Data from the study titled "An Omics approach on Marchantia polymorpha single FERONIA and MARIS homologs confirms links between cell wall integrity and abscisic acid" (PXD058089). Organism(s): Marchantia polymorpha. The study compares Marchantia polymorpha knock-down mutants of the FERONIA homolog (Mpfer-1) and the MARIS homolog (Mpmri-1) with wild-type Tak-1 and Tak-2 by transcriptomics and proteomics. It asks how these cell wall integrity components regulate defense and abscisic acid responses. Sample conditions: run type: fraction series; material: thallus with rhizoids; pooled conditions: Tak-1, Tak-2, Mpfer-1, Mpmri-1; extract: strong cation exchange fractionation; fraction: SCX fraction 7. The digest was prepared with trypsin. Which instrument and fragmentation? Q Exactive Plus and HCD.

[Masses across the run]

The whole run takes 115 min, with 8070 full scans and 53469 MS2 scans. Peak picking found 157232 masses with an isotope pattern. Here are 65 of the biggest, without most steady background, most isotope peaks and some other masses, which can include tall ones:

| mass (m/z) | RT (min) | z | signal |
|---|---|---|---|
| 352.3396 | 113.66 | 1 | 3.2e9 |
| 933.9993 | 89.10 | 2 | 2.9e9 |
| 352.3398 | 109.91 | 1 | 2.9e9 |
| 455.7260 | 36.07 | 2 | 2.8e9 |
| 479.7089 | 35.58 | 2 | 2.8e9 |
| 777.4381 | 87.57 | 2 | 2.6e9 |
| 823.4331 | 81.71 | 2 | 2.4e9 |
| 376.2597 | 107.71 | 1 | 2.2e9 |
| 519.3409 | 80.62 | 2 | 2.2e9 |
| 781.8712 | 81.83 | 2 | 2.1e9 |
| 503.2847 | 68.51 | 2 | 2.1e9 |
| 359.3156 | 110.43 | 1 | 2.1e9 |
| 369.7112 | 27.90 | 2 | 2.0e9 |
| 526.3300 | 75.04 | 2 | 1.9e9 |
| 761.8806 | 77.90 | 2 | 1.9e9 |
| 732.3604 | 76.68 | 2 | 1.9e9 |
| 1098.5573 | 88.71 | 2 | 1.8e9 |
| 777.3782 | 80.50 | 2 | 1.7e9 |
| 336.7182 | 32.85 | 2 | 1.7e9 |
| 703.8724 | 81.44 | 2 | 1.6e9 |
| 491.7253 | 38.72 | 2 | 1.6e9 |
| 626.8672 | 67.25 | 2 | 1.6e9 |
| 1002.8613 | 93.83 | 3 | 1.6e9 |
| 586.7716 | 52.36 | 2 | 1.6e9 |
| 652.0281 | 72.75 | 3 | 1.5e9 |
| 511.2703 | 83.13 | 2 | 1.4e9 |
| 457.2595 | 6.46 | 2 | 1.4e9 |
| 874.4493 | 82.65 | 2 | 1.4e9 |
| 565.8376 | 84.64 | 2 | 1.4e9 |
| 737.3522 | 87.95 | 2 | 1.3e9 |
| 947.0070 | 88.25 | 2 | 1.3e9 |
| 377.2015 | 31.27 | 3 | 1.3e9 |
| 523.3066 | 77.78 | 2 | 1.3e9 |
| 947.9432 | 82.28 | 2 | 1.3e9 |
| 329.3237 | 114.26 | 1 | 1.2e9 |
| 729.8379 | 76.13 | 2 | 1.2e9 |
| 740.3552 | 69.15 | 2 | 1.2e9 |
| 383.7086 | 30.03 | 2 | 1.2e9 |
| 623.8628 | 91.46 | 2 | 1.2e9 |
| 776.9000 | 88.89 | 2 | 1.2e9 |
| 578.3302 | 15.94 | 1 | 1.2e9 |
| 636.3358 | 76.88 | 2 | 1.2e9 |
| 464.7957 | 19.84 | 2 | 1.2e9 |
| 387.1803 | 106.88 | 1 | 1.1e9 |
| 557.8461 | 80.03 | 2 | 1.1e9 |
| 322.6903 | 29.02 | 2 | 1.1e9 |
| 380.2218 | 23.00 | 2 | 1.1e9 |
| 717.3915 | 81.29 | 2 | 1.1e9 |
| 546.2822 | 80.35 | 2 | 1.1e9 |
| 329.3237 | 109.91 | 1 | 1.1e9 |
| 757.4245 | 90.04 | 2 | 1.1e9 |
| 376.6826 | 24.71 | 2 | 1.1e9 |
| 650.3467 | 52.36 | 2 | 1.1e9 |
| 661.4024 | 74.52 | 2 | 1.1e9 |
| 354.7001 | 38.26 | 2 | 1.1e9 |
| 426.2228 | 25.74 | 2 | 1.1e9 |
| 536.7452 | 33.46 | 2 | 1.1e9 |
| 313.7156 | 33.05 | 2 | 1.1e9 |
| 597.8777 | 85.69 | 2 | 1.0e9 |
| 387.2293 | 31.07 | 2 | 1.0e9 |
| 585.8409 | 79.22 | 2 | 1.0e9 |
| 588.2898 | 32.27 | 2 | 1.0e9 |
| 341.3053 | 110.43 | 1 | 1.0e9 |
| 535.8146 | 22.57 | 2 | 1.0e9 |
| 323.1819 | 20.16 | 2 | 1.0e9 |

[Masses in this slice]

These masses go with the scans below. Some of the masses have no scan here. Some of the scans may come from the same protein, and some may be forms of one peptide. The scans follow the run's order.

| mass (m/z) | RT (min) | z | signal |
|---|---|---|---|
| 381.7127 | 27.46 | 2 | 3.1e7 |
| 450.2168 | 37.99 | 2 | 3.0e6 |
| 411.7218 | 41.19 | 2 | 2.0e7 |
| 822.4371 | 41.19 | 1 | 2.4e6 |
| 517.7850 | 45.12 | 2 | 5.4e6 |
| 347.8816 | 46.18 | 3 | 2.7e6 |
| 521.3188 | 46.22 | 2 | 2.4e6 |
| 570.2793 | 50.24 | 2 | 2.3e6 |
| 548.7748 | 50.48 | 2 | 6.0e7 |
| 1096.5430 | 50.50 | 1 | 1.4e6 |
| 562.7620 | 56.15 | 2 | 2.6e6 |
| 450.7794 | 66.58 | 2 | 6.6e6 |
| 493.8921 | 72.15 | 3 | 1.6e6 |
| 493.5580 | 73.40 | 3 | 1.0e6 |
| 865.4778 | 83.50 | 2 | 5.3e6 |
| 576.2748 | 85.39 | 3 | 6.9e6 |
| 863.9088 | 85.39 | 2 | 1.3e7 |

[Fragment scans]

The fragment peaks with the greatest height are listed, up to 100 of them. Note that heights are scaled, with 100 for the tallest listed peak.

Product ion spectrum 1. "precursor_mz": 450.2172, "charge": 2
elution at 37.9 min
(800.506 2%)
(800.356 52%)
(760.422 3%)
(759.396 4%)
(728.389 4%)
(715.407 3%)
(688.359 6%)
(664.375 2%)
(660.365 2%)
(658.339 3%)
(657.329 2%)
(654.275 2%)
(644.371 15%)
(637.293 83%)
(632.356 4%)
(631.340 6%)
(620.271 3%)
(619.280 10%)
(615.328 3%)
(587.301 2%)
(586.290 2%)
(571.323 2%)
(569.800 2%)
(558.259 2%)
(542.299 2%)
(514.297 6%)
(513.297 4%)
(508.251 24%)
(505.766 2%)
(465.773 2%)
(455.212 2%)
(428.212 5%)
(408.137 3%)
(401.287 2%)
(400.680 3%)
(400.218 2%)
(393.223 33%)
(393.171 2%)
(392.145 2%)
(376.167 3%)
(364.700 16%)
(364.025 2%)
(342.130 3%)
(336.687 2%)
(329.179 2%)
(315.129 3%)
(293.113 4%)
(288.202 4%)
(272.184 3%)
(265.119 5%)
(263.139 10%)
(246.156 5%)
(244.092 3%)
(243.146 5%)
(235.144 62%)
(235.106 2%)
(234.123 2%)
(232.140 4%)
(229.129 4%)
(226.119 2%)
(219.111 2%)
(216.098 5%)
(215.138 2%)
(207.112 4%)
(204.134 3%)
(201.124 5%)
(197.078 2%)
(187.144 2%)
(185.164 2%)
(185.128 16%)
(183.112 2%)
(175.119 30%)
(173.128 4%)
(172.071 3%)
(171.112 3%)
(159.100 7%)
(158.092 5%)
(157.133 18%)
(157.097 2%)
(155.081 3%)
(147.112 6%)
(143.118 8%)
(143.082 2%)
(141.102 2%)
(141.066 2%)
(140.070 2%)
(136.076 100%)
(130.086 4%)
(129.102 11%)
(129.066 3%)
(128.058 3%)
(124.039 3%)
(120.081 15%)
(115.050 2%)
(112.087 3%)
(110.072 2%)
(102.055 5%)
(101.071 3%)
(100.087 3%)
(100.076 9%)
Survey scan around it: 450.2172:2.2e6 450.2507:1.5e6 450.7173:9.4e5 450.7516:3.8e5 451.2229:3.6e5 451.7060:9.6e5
Likeliest peptide: VYEDFAR
Estimated probability: 99%
Protein: CCR4-NOT transcription complex subunit 1-like (AXG93_4421s1330, A0A176WFJ4)
Labelled peaks: 102.055 imm(E), 112.087 imm(R-NH3), 120.081 imm(F), 136.076 imm(Y), 158.092 y1-NH3, 175.119 y1, 219.111 internal-FA, 229.129 y2-NH3, 235.144 a2, 246.156 y2, 263.139 b2, 265.119 internal-YE-CO, 293.113 internal-YE, 392.145 internal-EDF, 393.223 y3, 400.680 y6++, 408.137 internal-YED, 508.251 y4, 619.280 y5-H2O, 620.271 y5-NH3, 637.293 y5, 654.275 b5, 800.356 y6

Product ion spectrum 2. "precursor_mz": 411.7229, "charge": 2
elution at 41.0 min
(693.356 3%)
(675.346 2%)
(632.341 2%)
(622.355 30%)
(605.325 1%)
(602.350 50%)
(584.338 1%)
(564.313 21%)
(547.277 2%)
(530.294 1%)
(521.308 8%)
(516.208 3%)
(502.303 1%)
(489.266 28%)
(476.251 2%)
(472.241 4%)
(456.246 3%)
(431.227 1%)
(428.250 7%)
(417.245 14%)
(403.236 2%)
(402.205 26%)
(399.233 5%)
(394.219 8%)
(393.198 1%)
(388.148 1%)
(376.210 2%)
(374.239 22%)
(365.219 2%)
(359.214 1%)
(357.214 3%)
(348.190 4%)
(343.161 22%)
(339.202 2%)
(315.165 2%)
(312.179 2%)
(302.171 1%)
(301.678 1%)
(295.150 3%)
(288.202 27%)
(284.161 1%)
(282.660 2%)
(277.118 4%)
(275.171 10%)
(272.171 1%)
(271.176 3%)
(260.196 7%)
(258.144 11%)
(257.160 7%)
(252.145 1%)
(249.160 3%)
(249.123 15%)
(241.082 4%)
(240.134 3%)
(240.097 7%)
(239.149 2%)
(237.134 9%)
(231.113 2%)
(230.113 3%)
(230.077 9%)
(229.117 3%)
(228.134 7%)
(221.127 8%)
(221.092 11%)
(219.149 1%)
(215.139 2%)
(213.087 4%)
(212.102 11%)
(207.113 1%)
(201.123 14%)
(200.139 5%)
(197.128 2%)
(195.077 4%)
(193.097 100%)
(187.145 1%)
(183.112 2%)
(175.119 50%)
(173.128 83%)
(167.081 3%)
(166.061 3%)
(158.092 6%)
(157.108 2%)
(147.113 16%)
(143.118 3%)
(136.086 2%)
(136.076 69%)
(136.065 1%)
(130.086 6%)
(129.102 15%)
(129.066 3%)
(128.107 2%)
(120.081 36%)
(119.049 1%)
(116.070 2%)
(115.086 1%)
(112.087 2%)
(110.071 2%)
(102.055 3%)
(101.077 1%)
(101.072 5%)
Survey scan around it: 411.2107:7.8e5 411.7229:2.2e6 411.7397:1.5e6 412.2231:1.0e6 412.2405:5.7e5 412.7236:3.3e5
Likeliest peptide: GYIDNIK
Estimated probability: 85%
Protein: ornithine carbamoyltransferase (AXG93_2852s1150, A0A176WMB9)
Labelled peaks: 129.102 y1-H2O, 130.086 y1-NH3, 136.076 imm(Y), 147.113 y1, 193.097 a2, 221.092 b2, 260.196 y2, 301.678 y5++, 343.161 internal-IDN, 357.214 y3-NH3, 374.239 y3, 456.246 internal-IDNI, 472.241 y4-NH3, 489.266 y4, 584.338 y5-H2O, 602.350 y5

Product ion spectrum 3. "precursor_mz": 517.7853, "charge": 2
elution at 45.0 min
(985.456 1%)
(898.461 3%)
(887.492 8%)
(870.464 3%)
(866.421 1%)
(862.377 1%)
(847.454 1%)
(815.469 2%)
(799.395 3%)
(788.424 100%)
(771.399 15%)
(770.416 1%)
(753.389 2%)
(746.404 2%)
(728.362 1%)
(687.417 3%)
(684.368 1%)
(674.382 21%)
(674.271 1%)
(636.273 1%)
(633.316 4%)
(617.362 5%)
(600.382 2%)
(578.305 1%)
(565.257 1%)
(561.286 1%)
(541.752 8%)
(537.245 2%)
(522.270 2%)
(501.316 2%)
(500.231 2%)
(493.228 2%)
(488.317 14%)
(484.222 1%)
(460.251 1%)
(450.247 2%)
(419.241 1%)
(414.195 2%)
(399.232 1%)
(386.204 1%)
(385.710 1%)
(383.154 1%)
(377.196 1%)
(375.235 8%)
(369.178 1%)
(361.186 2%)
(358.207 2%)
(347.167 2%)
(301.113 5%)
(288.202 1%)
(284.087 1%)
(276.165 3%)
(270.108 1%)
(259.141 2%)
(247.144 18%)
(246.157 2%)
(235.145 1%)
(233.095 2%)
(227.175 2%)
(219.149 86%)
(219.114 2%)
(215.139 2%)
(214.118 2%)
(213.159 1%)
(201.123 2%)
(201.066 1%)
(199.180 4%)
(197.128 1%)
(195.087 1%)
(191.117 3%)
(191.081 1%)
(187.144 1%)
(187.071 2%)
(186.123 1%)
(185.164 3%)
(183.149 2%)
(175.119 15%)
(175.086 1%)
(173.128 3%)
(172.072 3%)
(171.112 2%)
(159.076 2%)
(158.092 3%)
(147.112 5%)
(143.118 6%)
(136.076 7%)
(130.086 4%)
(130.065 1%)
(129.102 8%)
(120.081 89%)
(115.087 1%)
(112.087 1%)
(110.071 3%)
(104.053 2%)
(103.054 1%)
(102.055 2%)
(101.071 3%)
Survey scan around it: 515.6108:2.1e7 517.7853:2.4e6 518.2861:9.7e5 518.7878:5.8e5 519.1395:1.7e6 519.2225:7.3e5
Likeliest peptide: FVNGEIVTR
Estimated probability: 99%
Protein: CCR4-NOT transcription complex subunit 1-like (AXG93_4421s1330, A0A176WFJ4)
Labelled peaks: 102.055 imm(E), 112.087 imm(R-NH3), 120.081 imm(F), 158.092 y1-NH3, 159.076 internal-GE-CO, 172.072 internal-NG, 173.128 internal-VT-CO, 175.119 y1, 185.164 internal-IV-CO, 186.123 internal-VN-CO, 187.071 internal-GE, 201.123 internal-VT, 213.159 internal-IV, 214.118 internal-VN, 219.149 a2, 247.144 b2, 259.141 y2-NH3, 276.165 y2, 301.113 internal-NGE, 358.207 y3-NH3, 361.186 b3, 375.235 y3, 385.710 y7-H2O++, 386.204 y7-NH3++, 414.195 internal-NGEI, 488.317 y4, 617.362 y5, 674.382 y6, 770.416 y7-H2O, 771.399 y7-NH3, 788.424 y7, 870.464 y8-NH3, 887.492 y8

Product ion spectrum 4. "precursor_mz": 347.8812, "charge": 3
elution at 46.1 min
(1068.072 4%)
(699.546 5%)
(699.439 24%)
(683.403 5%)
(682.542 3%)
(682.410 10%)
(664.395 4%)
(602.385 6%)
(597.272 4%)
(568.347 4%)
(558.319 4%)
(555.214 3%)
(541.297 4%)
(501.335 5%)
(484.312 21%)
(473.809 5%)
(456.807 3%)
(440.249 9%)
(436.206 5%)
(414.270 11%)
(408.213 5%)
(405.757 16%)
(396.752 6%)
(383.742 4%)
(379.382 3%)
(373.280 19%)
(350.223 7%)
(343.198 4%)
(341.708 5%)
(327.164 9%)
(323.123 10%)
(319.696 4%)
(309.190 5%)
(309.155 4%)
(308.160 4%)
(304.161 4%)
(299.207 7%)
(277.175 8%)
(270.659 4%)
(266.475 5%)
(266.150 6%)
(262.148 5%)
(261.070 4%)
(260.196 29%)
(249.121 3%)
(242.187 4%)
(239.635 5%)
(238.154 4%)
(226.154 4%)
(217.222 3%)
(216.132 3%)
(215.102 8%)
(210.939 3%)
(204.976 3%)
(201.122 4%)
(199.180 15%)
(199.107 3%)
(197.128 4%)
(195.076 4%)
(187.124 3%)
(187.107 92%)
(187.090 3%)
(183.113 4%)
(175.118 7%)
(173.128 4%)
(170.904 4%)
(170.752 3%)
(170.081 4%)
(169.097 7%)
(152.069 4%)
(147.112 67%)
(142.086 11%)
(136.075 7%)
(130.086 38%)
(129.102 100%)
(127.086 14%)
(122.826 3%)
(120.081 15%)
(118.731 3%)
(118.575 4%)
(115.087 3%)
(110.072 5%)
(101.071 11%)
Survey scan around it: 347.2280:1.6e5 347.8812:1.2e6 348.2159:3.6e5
Likeliest peptide: DVKPTQLLK
Estimated probability: 99%
Protein: CCR4-NOT transcription complex subunit 1-like (AXG93_4421s1330, A0A176WFJ4)
Labelled peaks: 101.071 imm(Q), 129.102 y1-H2O, 130.086 y1-NH3, 147.112 y1, 187.107 a2, 199.107 internal-PT, 215.102 b2, 226.154 internal-KP, 242.187 y2-H2O, 260.196 y2, 262.148 b5-H2O++, 309.155 internal-PTQ-H2O, 327.164 internal-PTQ, 341.708 y6-NH3++, 343.198 b3, 350.223 y6++, 373.280 y3, 405.757 y7-NH3++, 414.270 y7++, 440.249 b4, 484.312 y4-NH3, 501.335 y4, 541.297 b5, 602.385 y5, 682.410 y6-NH3, 699.439 y6

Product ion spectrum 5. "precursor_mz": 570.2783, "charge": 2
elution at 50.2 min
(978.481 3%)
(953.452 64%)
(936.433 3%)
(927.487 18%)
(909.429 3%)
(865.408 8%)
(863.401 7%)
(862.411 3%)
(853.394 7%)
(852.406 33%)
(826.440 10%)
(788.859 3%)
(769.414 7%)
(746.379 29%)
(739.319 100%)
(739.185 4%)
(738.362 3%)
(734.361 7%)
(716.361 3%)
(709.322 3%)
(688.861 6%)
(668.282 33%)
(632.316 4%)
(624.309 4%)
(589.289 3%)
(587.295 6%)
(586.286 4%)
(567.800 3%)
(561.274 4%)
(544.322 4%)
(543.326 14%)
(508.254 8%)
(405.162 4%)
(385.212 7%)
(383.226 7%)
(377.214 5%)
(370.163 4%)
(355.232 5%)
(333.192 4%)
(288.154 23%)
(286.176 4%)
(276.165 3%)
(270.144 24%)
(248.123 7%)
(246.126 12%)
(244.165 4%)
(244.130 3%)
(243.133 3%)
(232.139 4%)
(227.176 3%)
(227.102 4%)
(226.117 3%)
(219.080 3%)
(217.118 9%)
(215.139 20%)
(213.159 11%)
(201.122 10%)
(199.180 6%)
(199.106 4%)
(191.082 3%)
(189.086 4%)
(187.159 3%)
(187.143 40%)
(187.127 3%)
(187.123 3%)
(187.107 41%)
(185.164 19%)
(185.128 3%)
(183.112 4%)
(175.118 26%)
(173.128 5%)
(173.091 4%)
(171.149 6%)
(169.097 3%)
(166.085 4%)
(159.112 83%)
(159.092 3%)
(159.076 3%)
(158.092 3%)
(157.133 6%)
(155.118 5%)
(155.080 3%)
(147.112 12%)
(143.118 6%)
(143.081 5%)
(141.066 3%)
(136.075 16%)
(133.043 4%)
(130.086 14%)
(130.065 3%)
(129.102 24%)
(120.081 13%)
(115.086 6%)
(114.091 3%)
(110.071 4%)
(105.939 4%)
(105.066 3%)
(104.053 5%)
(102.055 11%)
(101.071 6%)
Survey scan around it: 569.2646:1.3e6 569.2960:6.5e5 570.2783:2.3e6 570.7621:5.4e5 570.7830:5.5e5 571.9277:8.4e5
Likeliest peptide: SVTIAC(cam)MTTR
Estimated probability: 90%
Protein: CCR4-NOT transcription complex subunit 1-like (AXG93_4421s1330, A0A176WFJ4)
Labelled peaks: 104.053 imm(M), 133.043 imm(C(cam)), 157.133 internal-IA-CO, 158.092 y1-NH3, 159.112 a2, 169.097 b2-H2O, 173.128 internal-VT-CO, 175.118 y1, 183.112 internal-VT-H2O, 185.128 internal-IA, 187.107 b2, 187.143 internal-TI-CO, 201.122 internal-VT, 215.139 internal-TI, 270.144 b3-H2O, 276.165 y2, 286.176 internal-TIA, 288.154 b3, 370.163 y6++, 377.214 y3, 383.226 b4-H2O, 508.254 y4, 561.274 p-H2O++, 668.282 y5, 739.319 y6, 852.406 y7, 936.433 y8-NH3, 953.452 y8

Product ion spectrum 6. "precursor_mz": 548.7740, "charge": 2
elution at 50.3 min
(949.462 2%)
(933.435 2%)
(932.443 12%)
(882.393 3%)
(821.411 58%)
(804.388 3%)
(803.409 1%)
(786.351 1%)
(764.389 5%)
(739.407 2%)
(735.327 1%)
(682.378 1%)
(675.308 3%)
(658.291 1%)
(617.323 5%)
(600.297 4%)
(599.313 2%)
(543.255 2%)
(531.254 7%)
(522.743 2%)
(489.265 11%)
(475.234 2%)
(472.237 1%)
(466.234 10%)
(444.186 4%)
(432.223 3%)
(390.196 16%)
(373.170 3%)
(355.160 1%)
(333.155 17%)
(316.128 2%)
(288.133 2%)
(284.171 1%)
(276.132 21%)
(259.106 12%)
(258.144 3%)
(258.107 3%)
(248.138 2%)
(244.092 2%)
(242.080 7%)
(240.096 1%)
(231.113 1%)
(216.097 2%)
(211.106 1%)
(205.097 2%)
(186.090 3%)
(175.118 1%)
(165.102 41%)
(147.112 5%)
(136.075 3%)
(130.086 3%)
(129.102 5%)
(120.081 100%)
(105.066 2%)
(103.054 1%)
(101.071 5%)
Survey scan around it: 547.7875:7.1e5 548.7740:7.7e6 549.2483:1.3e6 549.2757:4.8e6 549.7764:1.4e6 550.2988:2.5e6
Likeliest peptide: FQGFQVNEK
Estimated probability: 99%
Protein: ornithine carbamoyltransferase (AXG93_2852s1150, A0A176WMB9)
Labelled peaks: 101.071 imm(Q), 120.081 imm(F), 129.102 y1-H2O, 130.086 y1-NH3, 147.112 y1, 205.097 internal-GF, 216.097 internal-NE-CO, 244.092 internal-NE, 248.138 a2, 258.144 y2-H2O, 259.106 b2-NH3, 276.132 b2, 316.128 b3-NH3, 333.155 b3, 373.170 y3-NH3, 390.196 y3, 432.223 internal-GFQV, 466.234 y8-H2O++, 472.237 y4-NH3, 475.234 y8++, 489.265 y4, 599.313 y5-H2O, 600.297 y5-NH3, 617.323 y5, 764.389 y6, 804.388 y7-NH3, 821.411 y7, 949.462 y8

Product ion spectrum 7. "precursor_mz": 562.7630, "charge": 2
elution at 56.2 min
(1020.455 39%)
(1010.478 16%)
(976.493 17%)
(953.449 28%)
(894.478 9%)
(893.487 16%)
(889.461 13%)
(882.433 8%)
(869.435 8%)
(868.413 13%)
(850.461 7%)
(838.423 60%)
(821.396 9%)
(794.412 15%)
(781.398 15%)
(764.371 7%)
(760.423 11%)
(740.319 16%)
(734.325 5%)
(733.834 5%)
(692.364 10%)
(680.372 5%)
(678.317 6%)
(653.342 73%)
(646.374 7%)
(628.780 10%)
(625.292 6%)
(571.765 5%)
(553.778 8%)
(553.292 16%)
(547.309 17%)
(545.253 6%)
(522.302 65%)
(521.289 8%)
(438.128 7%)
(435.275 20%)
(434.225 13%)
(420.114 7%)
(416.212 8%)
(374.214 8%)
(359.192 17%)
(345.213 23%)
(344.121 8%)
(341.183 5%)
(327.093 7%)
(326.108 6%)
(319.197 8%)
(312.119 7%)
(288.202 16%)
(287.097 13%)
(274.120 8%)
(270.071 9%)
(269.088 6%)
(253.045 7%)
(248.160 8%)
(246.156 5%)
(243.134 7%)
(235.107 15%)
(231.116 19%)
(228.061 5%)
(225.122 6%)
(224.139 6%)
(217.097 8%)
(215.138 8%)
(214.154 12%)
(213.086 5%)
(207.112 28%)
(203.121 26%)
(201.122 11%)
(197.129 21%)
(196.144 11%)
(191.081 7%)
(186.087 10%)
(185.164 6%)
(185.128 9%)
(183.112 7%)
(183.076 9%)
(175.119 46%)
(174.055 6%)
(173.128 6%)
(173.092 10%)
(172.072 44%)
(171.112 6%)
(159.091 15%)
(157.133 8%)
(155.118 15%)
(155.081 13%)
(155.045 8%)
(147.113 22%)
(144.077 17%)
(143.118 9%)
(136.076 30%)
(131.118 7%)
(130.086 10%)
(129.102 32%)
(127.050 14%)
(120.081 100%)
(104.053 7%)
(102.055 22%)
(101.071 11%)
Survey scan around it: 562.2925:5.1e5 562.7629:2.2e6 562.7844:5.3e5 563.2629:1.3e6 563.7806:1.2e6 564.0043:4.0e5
Likeliest peptide: NGDGQMSFLR
Estimated probability: 99%
Protein: CCR4-NOT transcription complex subunit 1-like (AXG93_4421s1330, A0A176WFJ4)
Labelled peaks: 101.071 imm(Q), 104.053 imm(M), 120.081 imm(F), 144.077 a2, 155.045 b2-NH3, 172.072 b2, 175.119 y1, 269.088 b3-H2O, 270.071 b3-NH3, 287.097 b3, 288.202 y2, 326.108 b4-H2O, 327.093 b4-NH3, 344.121 b4, 435.275 y3, 522.302 y4, 653.342 y5, 764.371 y6-NH3, 781.398 y6, 821.396 y7-NH3, 838.423 y7, 953.449 y8, 1010.478 y9

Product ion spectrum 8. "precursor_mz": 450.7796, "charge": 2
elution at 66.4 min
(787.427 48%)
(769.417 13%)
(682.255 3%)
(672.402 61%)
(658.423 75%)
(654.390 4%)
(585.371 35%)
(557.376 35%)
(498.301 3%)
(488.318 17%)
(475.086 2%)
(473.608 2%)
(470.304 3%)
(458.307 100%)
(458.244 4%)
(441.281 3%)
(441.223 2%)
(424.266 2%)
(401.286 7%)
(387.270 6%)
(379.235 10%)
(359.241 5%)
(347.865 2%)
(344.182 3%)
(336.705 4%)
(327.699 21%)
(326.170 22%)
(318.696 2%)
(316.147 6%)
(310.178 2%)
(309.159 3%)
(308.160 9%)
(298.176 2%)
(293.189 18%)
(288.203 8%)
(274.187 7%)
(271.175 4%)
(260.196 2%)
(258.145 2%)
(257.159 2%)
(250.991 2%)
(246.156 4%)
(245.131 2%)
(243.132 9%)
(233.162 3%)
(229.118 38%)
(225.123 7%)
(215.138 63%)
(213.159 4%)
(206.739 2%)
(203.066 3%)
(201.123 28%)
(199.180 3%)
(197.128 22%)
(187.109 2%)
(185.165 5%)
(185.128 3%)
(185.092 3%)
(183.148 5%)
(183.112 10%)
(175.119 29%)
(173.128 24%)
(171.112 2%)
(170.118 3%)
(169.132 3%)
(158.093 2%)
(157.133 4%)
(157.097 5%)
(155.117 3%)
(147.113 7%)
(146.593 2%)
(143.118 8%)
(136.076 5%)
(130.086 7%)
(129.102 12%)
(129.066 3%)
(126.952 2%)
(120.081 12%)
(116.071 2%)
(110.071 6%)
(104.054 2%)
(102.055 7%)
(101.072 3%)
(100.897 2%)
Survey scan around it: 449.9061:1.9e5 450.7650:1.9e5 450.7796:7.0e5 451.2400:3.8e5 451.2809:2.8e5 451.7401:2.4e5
Likeliest peptide: EITVGLIR
Estimated probability: 99%
Protein: CCR4-NOT transcription complex subunit 1-like (AXG93_4421s1330, A0A176WFJ4)
Labelled peaks: 102.055 a1, 129.102 internal-VG-CO, 143.118 internal-GL-CO, 157.097 internal-VG, 158.093 y1-NH3, 171.112 internal-GL, 173.128 internal-TV-CO, 175.119 y1, 183.112 internal-TV-H2O, 201.123 internal-TV, 215.138 a2, 225.123 b2-H2O, 243.132 b2, 258.145 internal-TVG, 271.175 y2-NH3, 288.203 y2, 326.170 b3-H2O, 344.182 b3, 401.286 y3, 441.281 y4-NH3, 458.307 y4, 557.376 y5, 658.423 y6

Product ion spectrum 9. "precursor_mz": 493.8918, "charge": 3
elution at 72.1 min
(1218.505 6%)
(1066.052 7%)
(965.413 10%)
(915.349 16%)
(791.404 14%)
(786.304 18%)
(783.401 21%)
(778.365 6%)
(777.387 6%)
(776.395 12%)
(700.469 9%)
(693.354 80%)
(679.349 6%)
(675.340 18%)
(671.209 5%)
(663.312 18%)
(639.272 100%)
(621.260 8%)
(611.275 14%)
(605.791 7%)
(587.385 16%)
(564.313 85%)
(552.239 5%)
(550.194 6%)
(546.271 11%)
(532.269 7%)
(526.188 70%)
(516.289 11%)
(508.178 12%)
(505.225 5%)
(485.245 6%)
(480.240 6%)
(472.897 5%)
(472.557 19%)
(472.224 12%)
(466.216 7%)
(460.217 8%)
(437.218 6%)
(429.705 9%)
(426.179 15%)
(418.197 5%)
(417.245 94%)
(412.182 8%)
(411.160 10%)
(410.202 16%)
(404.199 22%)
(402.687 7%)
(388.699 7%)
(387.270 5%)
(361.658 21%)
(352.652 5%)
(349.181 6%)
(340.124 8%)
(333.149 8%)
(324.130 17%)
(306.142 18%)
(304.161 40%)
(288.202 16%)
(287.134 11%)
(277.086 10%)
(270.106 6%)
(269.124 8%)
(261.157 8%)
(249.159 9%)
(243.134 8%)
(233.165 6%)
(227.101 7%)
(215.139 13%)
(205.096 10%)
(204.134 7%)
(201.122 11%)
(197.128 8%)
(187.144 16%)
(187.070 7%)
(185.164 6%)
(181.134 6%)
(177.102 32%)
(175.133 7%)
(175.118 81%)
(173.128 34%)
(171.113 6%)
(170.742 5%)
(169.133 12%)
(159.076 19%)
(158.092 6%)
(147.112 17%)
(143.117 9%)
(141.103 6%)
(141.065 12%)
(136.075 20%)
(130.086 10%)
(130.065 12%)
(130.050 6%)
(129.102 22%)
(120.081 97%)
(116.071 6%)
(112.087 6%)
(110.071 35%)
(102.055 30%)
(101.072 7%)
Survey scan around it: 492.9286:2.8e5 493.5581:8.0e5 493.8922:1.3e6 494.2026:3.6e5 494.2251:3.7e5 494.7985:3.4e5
Likeliest peptide: DAHSDLM(ox)EFIER selected as M+1
Estimated probability: 99%
Protein: CCR4-NOT transcription complex subunit 1-like (AXG93_4421s1330, A0A176WFJ4)
Labelled peaks: 102.055 imm(E), 110.071 imm(H), 112.087 imm(R-NH3), 120.081 imm(F), 158.092 y1-NH3, 159.076 a2, 175.118 y1, 187.070 b2, 215.139 internal-IE-CO, 233.165 internal-FI-CO, 243.134 internal-IE, 261.157 internal-FI, 277.086 internal-M(ox)E, 287.134 y2-NH3, 304.161 y2, 324.130 b3, 340.124 internal-HSD, 411.160 b4, 412.182 y6-NH3++, 417.245 y3, 472.224 p-CH4SO+++, 472.557 p-CH4SO+++ isotope, 508.178 b5-H2O, 526.188 b5, 564.313 y4, 611.275 a6, 621.260 b6-H2O, 639.272 b6, 675.340 y5-H2O, 693.354 y5, 776.395 y6-CH4SO, 786.304 b7, 915.349 b8

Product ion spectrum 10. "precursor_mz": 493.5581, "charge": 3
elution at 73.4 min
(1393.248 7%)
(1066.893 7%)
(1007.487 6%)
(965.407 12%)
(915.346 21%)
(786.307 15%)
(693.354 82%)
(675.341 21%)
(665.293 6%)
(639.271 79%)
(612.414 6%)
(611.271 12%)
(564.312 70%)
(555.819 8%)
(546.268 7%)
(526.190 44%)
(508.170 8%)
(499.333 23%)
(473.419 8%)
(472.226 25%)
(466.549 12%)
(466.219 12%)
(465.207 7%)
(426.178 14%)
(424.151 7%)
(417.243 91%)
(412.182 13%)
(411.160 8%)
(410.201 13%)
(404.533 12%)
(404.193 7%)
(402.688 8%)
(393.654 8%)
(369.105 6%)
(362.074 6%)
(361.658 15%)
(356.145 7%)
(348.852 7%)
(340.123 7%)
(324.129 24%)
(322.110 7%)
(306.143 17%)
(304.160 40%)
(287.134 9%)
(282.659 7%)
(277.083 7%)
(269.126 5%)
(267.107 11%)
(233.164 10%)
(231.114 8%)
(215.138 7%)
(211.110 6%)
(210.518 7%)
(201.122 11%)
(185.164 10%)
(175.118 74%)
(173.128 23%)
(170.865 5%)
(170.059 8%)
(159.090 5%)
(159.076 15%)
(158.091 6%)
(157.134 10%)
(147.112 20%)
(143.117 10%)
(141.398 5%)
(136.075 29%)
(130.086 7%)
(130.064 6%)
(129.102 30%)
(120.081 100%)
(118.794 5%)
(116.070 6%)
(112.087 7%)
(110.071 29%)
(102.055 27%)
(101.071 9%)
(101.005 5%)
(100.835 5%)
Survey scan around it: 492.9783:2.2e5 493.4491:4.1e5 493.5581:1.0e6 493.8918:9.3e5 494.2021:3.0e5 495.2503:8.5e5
Likeliest peptide: DAHSDLM(ox)EFIER
Estimated probability: 99%
Protein: CCR4-NOT transcription complex subunit 1-like (AXG93_4421s1330, A0A176WFJ4)
Labelled peaks: 102.055 imm(E), 110.071 imm(H), 112.087 imm(R-NH3), 120.081 imm(F), 158.091 y1-NH3, 159.076 a2, 175.118 y1, 277.083 internal-M(ox)E, 282.659 y4++, 287.134 y2-NH3, 304.160 y2, 324.129 b3, 340.123 internal-HSD, 393.654 b7++, 411.160 b4, 412.182 y6-NH3++, 417.243 y3, 424.151 internal-M(ox)EF, 472.226 p-CH4SO+++, 526.190 b5, 564.312 y4, 639.271 b6, 675.341 y5-H2O, 693.354 y5, 786.307 b7, 915.346 b8

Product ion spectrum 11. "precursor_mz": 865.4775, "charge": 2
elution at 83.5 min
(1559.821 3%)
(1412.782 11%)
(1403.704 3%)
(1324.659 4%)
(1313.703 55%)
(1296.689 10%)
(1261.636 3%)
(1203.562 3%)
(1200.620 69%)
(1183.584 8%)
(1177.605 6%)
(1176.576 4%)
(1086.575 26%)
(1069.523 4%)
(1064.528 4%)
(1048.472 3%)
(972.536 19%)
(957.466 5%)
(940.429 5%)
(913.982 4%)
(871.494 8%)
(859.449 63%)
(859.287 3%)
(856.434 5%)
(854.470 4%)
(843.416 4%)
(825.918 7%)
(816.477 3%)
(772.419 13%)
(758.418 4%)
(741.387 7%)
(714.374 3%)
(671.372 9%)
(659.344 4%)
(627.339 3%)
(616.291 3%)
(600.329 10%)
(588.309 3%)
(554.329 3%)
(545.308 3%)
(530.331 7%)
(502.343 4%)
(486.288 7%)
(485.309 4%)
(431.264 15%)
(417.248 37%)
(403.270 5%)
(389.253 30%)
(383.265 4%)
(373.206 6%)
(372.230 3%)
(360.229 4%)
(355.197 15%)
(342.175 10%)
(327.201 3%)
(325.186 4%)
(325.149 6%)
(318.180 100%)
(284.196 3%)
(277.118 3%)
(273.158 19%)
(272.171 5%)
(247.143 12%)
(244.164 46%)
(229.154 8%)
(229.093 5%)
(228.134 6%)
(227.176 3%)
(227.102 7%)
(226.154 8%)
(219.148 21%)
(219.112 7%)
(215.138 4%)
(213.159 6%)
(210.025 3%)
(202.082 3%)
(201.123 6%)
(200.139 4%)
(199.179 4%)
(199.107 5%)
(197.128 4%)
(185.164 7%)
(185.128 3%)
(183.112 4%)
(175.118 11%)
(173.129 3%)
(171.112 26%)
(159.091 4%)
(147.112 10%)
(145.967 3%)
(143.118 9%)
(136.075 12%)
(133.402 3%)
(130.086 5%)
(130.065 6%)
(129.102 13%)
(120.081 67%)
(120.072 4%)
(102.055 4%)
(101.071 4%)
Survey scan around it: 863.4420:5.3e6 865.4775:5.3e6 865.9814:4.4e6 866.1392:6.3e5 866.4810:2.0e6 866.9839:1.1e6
Likeliest peptide: VAFVINNISTANLEPK
Estimated probability: 99%
Protein: CCR4-NOT transcription complex subunit 1-like (AXG93_4421s1330, A0A176WFJ4)
Labelled peaks: 102.055 imm(E), 120.081 imm(F), 129.102 y1-H2O, 130.086 y1-NH3, 143.118 a2, 147.112 y1, 171.112 b2, 173.129 internal-IS-CO, 183.112 internal-IS-H2O, 185.164 internal-VI-CO, 199.107 internal-EP-CO, 200.139 internal-IN-CO, 201.123 internal-IS, 213.159 internal-VI, 219.112 internal-AF, 219.148 internal-FV-CO, 226.154 y2-H2O, 227.102 internal-EP, 228.134 internal-IN, 229.093 internal-NN, 244.164 y2, 247.143 internal-FV, 318.180 b3, 327.201 internal-VIN, 342.175 internal-INN, 355.197 y3-H2O, 360.229 internal-FVI, 373.206 y3, 389.253 a4, 417.248 b4, 431.264 internal-AFVI, 486.288 y4, 530.331 b5, 600.329 y5, 671.372 y6, 741.387 b7-NH3, 758.418 b7, 772.419 y7, 854.470 b8-NH3, 859.449 y8, 871.494 b8, 972.536 y9, 1086.575 y10, 1183.584 y11-NH3, 1200.620 y11, 1313.703 y12, 1412.782 y13, 1559.821 y14

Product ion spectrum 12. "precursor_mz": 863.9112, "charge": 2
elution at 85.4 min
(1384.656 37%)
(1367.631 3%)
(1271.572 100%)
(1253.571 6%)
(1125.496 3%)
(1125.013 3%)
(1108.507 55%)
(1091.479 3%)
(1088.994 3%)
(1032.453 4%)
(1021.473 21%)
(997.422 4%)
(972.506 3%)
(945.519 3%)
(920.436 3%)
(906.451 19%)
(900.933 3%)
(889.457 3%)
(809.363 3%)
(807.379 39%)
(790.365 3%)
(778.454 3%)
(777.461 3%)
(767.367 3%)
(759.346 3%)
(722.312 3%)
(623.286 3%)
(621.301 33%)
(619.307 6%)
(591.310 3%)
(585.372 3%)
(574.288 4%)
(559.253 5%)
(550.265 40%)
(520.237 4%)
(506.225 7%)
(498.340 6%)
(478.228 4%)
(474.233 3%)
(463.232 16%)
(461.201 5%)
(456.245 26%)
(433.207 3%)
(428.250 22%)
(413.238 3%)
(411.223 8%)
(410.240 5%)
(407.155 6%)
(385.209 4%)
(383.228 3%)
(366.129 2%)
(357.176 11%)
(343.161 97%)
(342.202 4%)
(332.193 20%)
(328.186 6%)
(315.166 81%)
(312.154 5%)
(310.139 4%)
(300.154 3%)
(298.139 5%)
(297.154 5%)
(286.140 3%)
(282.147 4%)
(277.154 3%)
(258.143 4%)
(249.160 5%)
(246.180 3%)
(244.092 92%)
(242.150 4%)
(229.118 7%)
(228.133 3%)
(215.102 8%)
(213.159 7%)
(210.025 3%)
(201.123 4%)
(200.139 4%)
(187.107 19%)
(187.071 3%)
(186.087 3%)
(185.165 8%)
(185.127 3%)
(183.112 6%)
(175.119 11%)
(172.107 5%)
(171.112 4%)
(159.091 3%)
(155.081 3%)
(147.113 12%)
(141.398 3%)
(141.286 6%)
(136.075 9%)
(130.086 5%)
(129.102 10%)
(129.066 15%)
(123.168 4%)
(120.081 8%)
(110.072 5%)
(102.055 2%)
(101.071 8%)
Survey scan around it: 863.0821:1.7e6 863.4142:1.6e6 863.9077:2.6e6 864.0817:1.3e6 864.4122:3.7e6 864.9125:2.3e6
Likeliest peptide: GADVIYSDVWASMGQK
Estimated probability: 99%
Protein: ornithine carbamoyltransferase (AXG93_2852s1150, A0A176WMB9)
Labelled peaks: 101.071 a2, 129.066 b2, 129.102 y1-H2O, 130.086 y1-NH3, 136.075 imm(Y), 147.113 y1, 159.091 imm(W), 185.165 internal-VI-CO, 186.087 internal-GQ, 187.071 internal-AD, 187.107 internal-DV-CO, 213.159 internal-VI, 215.102 internal-DV, 244.092 b3, 249.160 internal-IY-CO, 258.143 y2-NH3, 277.154 internal-IY, 286.140 internal-ADV, 315.166 y3-NH3, 328.186 internal-DVI, 332.193 y3, 343.161 b4, 366.129 internal-YSD, 428.250 a5, 456.245 b5, 463.232 y4, 550.265 y5, 591.310 a6, 619.307 b6, 621.301 y6, 807.379 y7, 906.451 y8, 920.436 b9, 1021.473 y9, 1091.479 y10-NH3, 1108.507 y10, 1253.571 y11-H2O, 1271.572 y11, 1367.631 y12-NH3, 1384.656 y12

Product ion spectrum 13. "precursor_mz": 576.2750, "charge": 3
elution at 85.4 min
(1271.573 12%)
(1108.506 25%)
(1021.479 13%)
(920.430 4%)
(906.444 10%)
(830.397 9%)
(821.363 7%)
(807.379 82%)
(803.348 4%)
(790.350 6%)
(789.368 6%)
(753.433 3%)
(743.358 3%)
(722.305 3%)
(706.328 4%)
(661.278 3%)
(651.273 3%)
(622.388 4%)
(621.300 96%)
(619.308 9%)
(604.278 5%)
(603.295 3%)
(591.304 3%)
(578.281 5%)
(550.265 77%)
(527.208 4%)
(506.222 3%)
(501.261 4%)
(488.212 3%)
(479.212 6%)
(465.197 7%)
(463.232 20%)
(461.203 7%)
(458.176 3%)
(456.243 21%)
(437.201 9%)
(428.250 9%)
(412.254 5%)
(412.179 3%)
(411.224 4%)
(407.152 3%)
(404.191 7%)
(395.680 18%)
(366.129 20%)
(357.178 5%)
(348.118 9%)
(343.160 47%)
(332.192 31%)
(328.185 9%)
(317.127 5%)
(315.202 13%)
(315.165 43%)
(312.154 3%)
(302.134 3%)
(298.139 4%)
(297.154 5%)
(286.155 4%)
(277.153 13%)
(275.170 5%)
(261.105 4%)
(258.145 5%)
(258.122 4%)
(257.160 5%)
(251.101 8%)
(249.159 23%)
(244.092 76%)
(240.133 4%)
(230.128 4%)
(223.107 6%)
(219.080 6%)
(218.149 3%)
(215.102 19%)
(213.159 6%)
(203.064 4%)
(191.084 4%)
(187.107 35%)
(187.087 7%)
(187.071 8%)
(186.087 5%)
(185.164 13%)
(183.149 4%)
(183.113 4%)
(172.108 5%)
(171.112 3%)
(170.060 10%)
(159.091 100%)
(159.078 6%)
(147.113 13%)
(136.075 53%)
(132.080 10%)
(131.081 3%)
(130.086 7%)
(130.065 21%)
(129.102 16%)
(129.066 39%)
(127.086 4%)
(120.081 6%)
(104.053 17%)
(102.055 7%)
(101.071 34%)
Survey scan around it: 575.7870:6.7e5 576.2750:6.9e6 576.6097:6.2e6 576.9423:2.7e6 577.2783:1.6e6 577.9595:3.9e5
Same neutral mass as scan 12, in a different charge state and at about the same time. The peaks in common include that scan's y4, y5, y6, y7, y8, y9, y10 and y11.
Likeliest peptide: GADVIYSDVWASMGQK
Estimated probability: 99%
Protein: ornithine carbamoyltransferase (AXG93_2852s1150, A0A176WMB9)
Labelled peaks: 101.071 a2, 104.053 imm(M), 129.066 b2, 129.102 y1-H2O, 130.086 y1-NH3, 131.081 internal-AS-CO, 136.075 imm(Y), 147.113 y1, 159.078 internal-AS, 159.091 imm(W), 185.164 internal-VI-CO, 186.087 internal-GQ, 187.071 internal-AD, 187.107 internal-DV-CO, 191.084 internal-SM-CO, 203.064 internal-SD, 213.159 internal-VI, 215.102 internal-DV, 219.080 internal-SM, 223.107 internal-YS-CO, 230.128 internal-WA-CO, 244.092 b3, 249.159 internal-IY-CO, 251.101 internal-YS, 257.160 y2-H2O, 258.122 internal-WA, 258.145 y2-NH3, 275.170 y2, 277.153 internal-IY, 286.155 internal-VW, 302.134 internal-SDV, 315.165 y3-NH3, 317.127 internal-MGQ, 328.185 internal-DVI, 332.192 y3, 343.160 b4, 348.118 internal-YSD-H2O, 366.129 internal-YSD, 395.680 y7-NH3++, 404.191 y7++, 428.250 a5, 456.243 b5, 463.232 y4, 465.197 internal-YSDV, 479.212 internal-IYSD, 488.212 internal-SDVW, 550.265 y5, 603.295 y6-H2O, 604.278 y6-NH3, 619.308 b6, 621.300 y6, 789.368 y7-H2O, 790.350 y7-NH3, 803.348 b8-H2O, 807.379 y7, 821.363 b8, 906.444 y8, 920.430 b9, 1021.479 y9, 1108.506 y10, 1271.573 y11

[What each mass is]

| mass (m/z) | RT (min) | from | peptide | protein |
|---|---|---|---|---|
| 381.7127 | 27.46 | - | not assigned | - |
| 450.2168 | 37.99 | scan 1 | VYEDFAR | CCR4-NOT transcription complex subunit 1-like (A0A176WFJ4) |
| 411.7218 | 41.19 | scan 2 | GYIDNIK | ornithine carbamoyltransferase (A0A176WMB9) |
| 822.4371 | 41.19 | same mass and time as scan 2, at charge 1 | GYIDNIK | ornithine carbamoyltransferase (A0A176WMB9) |
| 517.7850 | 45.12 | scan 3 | FVNGEIVTR | CCR4-NOT transcription complex subunit 1-like (A0A176WFJ4) |
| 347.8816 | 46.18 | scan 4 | DVKPTQLLK | CCR4-NOT transcription complex subunit 1-like (A0A176WFJ4) |
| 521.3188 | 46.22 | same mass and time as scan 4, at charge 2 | DVKPTQLLK | CCR4-NOT transcription complex subunit 1-like (A0A176WFJ4) |
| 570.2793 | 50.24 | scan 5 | SVTIAC(cam)MTTR | CCR4-NOT transcription complex subunit 1-like (A0A176WFJ4) |
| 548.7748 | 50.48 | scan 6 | FQGFQVNEK | ornithine carbamoyltransferase (A0A176WMB9) |
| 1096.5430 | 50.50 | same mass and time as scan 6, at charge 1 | FQGFQVNEK | ornithine carbamoyltransferase (A0A176WMB9) |
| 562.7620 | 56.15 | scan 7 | NGDGQMSFLR | CCR4-NOT transcription complex subunit 1-like (A0A176WFJ4) |
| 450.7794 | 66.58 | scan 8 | EITVGLIR | CCR4-NOT transcription complex subunit 1-like (A0A176WFJ4) |
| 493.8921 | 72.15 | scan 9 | DAHSDLM(ox)EFIER selected as M+1 | CCR4-NOT transcription complex subunit 1-like (A0A176WFJ4) |
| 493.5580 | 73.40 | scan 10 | DAHSDLM(ox)EFIER | CCR4-NOT transcription complex subunit 1-like (A0A176WFJ4) |
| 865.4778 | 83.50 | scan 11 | VAFVINNISTANLEPK | CCR4-NOT transcription complex subunit 1-like (A0A176WFJ4) |
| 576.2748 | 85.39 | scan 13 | GADVIYSDVWASMGQK | ornithine carbamoyltransferase (A0A176WMB9) |
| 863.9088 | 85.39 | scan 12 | GADVIYSDVWASMGQK | ornithine carbamoyltransferase (A0A176WMB9) |

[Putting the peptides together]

- Scans 1, 3, 4, 5, 7, 8, 9, 10 and 11: 8 peptides of CCR4-NOT transcription complex subunit 1-like (AXG93_4421s1330, A0A176WFJ4). These scans cover residues 376-385, 501-509, 809-820, 1044-1059, 1239-1247, 1390-1399, 1545-1551 and 1821-1828 of its 2498 residues.
- Scans 2, 6, 12 and 13: 3 peptides of ornithine carbamoyltransferase (AXG93_2852s1150, A0A176WMB9). These scans cover residues 235-241, 303-318 and 328-336 of its 392 residues.